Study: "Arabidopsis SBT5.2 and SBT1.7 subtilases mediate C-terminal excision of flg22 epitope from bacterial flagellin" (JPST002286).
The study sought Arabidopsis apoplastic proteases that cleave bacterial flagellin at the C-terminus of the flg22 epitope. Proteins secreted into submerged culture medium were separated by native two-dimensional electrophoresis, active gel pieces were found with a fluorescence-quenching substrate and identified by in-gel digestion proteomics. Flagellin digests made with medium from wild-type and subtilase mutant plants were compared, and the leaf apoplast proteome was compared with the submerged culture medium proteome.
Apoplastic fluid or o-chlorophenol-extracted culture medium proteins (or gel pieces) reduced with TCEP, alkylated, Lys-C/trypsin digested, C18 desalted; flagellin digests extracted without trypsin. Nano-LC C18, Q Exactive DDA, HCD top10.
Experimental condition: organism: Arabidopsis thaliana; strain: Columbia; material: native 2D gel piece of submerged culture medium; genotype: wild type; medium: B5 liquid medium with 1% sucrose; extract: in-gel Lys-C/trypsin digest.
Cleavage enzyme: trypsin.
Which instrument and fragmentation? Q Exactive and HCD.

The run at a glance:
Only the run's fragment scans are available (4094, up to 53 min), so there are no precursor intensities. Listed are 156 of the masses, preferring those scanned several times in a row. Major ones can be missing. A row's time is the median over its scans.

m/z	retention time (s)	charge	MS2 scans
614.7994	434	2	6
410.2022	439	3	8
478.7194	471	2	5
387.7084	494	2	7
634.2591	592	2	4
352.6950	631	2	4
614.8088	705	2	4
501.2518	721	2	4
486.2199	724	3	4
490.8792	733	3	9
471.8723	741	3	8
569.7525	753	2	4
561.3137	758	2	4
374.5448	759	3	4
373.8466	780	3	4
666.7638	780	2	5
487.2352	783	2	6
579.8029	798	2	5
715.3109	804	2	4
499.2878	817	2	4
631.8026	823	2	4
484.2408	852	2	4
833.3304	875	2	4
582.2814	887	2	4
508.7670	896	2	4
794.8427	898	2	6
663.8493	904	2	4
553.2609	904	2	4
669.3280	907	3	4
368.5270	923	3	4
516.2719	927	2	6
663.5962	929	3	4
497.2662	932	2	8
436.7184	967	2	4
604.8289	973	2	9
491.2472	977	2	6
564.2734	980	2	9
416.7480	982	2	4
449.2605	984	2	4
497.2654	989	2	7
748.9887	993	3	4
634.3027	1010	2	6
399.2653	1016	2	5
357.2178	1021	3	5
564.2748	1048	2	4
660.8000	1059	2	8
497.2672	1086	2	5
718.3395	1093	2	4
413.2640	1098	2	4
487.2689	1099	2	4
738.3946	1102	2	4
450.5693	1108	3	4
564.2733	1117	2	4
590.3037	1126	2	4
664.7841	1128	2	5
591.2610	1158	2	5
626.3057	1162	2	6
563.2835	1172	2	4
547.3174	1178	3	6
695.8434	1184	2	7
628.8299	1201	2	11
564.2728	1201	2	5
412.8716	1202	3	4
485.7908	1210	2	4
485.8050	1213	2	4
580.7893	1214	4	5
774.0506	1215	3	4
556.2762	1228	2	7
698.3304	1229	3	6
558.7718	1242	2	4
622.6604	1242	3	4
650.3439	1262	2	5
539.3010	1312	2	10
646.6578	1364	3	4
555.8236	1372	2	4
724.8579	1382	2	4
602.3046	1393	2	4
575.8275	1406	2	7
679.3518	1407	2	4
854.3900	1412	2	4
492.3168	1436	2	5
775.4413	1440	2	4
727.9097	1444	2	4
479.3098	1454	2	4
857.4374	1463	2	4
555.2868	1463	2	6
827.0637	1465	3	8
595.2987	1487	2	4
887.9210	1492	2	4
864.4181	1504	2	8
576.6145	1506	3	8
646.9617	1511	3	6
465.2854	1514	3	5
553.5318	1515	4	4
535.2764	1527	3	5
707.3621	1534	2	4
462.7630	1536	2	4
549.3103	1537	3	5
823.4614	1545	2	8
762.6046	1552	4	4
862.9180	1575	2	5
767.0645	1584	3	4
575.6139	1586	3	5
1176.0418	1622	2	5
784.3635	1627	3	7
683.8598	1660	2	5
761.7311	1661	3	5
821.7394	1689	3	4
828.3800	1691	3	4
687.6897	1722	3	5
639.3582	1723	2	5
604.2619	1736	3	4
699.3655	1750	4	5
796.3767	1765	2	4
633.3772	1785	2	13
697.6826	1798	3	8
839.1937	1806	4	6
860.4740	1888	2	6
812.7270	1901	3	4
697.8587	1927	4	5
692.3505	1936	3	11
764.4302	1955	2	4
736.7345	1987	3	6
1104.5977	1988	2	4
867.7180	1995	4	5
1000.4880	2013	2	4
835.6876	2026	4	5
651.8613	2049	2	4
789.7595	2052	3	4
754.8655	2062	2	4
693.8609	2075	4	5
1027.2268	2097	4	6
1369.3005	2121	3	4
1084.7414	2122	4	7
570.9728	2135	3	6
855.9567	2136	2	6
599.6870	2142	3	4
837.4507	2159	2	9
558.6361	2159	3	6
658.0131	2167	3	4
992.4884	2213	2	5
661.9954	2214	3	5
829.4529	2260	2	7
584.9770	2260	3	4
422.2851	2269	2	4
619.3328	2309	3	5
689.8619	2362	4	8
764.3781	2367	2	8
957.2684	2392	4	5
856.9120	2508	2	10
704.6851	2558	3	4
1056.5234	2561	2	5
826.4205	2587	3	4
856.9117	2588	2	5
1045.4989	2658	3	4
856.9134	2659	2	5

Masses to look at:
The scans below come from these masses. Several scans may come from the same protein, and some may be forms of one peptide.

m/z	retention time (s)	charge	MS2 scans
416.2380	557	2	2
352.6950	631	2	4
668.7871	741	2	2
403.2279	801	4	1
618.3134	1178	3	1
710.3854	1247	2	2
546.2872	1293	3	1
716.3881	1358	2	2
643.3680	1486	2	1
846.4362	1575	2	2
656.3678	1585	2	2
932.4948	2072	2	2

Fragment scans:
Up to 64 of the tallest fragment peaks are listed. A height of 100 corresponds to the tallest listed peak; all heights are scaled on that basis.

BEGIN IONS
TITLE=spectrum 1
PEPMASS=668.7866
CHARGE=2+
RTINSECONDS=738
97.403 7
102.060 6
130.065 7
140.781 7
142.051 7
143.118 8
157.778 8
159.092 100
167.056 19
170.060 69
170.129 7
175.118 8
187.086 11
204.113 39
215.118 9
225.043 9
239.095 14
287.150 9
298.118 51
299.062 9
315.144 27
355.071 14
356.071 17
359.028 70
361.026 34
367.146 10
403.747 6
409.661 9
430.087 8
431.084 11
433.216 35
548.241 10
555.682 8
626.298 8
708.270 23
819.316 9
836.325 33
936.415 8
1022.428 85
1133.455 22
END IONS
First choice: WQSVQC[Carbamidomethyl]DGSNR, probability 0.99
Marked peaks:
159.092  imm(W)
175.118  y1
287.150  a2
298.118  b2-NH3
315.144  b2
409.661  y7-H2O²⁺
433.216  y4
548.241  y5
708.270  y6
836.325  y7
1022.428  y9
1133.455  y10-NH3

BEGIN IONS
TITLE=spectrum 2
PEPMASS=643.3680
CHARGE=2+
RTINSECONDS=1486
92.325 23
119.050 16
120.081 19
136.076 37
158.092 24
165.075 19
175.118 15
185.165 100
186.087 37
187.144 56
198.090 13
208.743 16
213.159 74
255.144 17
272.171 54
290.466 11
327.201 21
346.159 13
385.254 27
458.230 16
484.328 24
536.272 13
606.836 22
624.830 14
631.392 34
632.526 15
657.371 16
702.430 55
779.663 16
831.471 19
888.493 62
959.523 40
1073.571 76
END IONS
First choice: VLNAGEAFVIPR, probability 0.99
Marked peaks:
120.081  imm(F)
158.092  y1-NH3
175.118  y1
185.165  a2
186.087  int NA
213.159  b2
255.144  y2-NH3
272.171  y2
327.201  b3
385.254  y3
484.328  y4
631.392  y5
702.430  y6
831.471  y7
888.493  y8
959.523  y9
1073.571  y10

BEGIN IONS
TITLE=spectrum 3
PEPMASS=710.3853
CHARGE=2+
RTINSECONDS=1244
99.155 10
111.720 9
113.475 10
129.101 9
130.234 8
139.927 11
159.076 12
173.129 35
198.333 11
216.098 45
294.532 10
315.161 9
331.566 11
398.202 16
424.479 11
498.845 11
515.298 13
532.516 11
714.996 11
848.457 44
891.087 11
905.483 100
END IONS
First choice: SALSRFWHFLR, probability 0.90
Marked peaks:
159.076  b2
515.298  b5
848.457  b7
905.483  y6

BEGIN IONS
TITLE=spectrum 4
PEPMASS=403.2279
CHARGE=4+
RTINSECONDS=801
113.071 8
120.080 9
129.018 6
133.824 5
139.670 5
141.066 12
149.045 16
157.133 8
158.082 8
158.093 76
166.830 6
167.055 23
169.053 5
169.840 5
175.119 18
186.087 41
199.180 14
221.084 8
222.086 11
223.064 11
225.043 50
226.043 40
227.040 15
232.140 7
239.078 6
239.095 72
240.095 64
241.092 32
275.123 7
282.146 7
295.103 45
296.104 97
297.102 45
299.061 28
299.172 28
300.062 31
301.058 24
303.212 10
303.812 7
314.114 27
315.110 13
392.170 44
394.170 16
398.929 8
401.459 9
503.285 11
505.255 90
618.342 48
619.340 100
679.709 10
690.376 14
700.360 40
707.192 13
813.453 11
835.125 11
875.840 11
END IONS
First choice: no peptide assigned

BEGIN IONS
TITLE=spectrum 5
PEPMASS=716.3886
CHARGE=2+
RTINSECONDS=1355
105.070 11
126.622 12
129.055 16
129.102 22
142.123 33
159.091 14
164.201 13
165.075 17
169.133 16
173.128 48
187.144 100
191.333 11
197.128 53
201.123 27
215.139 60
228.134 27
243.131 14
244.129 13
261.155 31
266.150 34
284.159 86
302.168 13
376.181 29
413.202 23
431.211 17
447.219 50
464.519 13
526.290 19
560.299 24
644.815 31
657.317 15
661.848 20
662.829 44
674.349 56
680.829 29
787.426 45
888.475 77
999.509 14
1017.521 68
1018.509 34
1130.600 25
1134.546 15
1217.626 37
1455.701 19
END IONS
First choice: LTSLETINLADNK, probability 0.99
Marked peaks:
129.102  y1-H2O
173.128  int SL-CO
187.144  a2
197.128  b2-H2O
201.123  int SL
215.139  b2
228.134  int IN
243.131  int LE
244.129  y2-NH3
261.155  y2
284.159  b3-H2O
302.168  b3
376.181  y3
431.211  int TSLE
447.219  y4
526.290  b5-H2O
560.299  y5
657.317  y6-NH3
674.349  y6
787.426  y7
888.475  y8
999.509  y9-H2O
1017.521  y9
1130.600  y10
1217.626  y11

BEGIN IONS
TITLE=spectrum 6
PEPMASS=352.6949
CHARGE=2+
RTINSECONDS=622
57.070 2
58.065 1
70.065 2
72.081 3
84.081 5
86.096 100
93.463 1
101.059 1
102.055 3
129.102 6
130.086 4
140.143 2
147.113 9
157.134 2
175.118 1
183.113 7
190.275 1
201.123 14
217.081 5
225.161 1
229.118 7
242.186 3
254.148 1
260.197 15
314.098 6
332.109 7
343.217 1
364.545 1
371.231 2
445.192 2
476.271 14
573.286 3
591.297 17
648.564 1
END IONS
First choice: not identified

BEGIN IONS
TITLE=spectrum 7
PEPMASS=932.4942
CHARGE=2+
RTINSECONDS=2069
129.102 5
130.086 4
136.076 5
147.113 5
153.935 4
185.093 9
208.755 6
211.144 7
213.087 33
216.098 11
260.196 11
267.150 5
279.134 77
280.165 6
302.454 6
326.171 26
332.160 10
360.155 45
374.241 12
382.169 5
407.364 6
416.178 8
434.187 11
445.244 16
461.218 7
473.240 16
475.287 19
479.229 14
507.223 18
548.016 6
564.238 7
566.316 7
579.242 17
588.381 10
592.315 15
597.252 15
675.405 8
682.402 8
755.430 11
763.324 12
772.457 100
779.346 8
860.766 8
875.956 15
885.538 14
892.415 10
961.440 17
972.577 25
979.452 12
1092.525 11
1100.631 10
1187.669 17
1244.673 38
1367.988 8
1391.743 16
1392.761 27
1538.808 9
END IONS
First choice: IPDFFGSQSLPSLTNLK, probability 0.99
Marked peaks:
129.102  y1-H2O
130.086  y1-NH3
147.113  y1
185.093  int PS
211.144  b2
213.087  int PD
216.098  int SQ
260.196  y2
326.171  b3
360.155  int PDF
374.241  y3
445.244  a4
473.240  b4
475.287  y4
507.223  int PDFF
675.405  y6
755.430  y7-NH3
772.457  y7
875.956  y16²⁺
885.538  y8
892.415  b8
961.440  b9-H2O
972.577  y9
979.452  b9
1092.525  b10
1100.631  y10
1187.669  y11
1244.673  y12
1391.743  y13
1538.808  y14

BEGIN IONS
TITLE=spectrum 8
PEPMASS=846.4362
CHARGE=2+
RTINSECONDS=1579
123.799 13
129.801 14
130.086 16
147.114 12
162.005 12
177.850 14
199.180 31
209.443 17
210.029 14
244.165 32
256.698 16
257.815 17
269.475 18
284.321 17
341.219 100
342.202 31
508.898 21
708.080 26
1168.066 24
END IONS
First choice: LLDVSNNDFYGIPPK, probability 0.90
Marked peaks:
130.086  y1-NH3
147.114  y1
199.180  a2
244.165  y2
341.219  y3
342.202  b3

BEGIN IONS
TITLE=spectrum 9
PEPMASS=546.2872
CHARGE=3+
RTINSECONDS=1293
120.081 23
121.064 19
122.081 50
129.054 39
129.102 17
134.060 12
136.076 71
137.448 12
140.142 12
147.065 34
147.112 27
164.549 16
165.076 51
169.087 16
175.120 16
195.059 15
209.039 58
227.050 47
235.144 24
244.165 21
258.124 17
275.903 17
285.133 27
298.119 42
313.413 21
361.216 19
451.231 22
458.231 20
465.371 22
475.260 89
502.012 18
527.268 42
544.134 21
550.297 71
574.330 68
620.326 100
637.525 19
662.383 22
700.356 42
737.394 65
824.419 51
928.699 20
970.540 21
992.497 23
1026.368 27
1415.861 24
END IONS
First choice: KEELAELSYVNSVR, probability 0.99
Marked peaks:
121.064  b2-NH3²⁺
136.076  imm(Y)
175.120  y1
361.216  y3
458.231  y4-NH3
475.260  y4
574.330  y5
700.356  b6
737.394  y6
824.419  y7

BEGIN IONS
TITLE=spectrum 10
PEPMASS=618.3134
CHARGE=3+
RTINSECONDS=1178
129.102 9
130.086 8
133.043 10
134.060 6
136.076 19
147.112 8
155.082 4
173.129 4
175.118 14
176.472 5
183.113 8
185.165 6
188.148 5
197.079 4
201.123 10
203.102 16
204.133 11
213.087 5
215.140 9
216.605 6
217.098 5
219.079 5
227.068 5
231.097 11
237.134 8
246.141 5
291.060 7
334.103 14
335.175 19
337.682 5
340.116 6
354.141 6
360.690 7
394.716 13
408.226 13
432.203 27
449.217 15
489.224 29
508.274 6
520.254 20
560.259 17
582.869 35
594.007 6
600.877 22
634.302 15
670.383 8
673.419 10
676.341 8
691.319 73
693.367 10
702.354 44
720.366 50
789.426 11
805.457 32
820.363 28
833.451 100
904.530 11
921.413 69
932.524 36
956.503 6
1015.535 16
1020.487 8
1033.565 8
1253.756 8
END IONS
First choice: FRDTVTLVTEGNANMGK, probability 0.99
Marked peaks:
129.102  y1-H2O
130.086  y1-NH3
147.112  y1
173.129  int TV-CO
183.113  int TV-H2O
201.123  int TV
203.102  int TE-CO
204.133  y2
213.087  int TE-H2O
215.140  int TL
231.097  int TE
335.175  y3
360.690  b6²⁺
408.226  b7-H2O²⁺
449.217  y4
508.274  b9-H2O²⁺
520.254  b4
634.302  y6
691.319  y7
702.354  b6-H2O
720.366  b6
805.457  a7
820.363  y8
833.451  b7
904.530  a8
921.413  y9
932.524  b8
1020.487  y10
1033.565  b9

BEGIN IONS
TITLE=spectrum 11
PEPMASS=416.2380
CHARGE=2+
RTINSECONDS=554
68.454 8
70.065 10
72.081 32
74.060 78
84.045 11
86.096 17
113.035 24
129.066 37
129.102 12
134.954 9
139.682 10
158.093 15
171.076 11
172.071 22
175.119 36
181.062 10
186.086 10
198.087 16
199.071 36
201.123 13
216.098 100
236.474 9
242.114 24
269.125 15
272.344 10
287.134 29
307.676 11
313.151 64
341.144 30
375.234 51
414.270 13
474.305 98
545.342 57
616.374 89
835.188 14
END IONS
First choice: TNAAVTVR, probability 0.99
Marked peaks:
72.081  imm(V)
74.060  a1
158.093  y1-NH3
175.119  y1
186.086  int NA
198.087  b2-H2O
199.071  b2-NH3
201.123  int VT
216.098  b2
269.125  b3-H2O
287.134  b3
341.144  b4-NH3
375.234  y3
474.305  y4
545.342  y5
616.374  y6

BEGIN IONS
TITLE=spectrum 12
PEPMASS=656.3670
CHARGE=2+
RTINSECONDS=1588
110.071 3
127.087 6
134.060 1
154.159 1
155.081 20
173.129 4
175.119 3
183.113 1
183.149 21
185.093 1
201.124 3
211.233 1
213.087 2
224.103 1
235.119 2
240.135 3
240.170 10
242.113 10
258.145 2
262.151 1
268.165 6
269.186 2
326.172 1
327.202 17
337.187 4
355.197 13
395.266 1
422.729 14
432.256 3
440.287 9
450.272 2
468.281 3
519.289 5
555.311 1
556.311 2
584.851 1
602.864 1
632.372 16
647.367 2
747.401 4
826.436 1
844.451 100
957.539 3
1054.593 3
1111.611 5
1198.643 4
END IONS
First choice: ISGPIPDLSGLSR, probability 0.99
Marked peaks:
127.087  int GP-CO
155.081  int GP
173.129  a2
175.119  y1
183.113  b2-H2O
185.093  int PD-CO
201.124  b2
213.087  int PD
224.103  int SGP-H2O
240.135  b3-H2O
242.113  int SGP
258.145  b3
262.151  y2
268.165  int GPI
326.172  int IPD
327.202  a4
337.187  b4-H2O
355.197  b4
422.729  y8²⁺
432.256  y4
440.287  a5
450.272  b5-H2O
468.281  b5
519.289  y5
556.311  y11²⁺
632.372  y6
647.367  prec-H2O²⁺
747.401  y7
826.436  y8-H2O
844.451  y8
957.539  y9
1054.593  y10
1111.611  y11
1198.643  y12

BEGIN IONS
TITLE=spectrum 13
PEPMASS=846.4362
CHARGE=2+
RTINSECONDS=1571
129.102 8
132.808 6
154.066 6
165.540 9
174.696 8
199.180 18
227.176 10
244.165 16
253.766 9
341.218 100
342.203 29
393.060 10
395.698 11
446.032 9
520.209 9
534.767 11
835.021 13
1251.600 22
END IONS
Same precursor as scan 8 and at about the same time. Recurring here: that scan's b3, y2 and y3.
First choice: LLDVSNNDFYGIPPK, probability 0.90
Marked peaks:
129.102  y1-H2O
199.180  a2
227.176  b2
244.165  y2
341.218  y3
342.203  b3
1251.600  y11

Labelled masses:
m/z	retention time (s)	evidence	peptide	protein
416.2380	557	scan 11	TNAAVTVR	HEL
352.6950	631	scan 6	no label	-
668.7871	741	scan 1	WQSVQC[Carbamidomethyl]DGSNR	TMK3
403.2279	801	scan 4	no label	-
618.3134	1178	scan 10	FRDTVTLVTEGNANMGK	TMK3
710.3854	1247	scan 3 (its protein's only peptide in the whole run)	SALSRFWHFLR	E3 ubiquitin-protein ligase listerin (A0A1U7XEW7) (rests on one peptide)
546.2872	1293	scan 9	KEELAELSYVNSVR	T21P5.8 protein (Q9SRQ4)
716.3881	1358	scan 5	LTSLETINLADNK	TMK3
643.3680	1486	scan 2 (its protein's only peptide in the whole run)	VLNAGEAFVIPR	GLP1 (rests on one peptide)
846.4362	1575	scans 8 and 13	LLDVSNNDFYGIPPK	TMK3
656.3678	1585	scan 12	ISGPIPDLSGLSR	TMK3
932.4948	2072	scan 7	IPDFFGSQSLPSLTNLK	TMK3

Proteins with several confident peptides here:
- Scans 1, 5, 7, 8, 10, 12 and 13: 6 peptides of Receptor-like kinase TMK3 (TMK3, Q9SIT1, Arabidopsis thaliana). These scans cover residues 56-66, 101-113, 177-193, 387-399 and 416-447 of its 943 residues.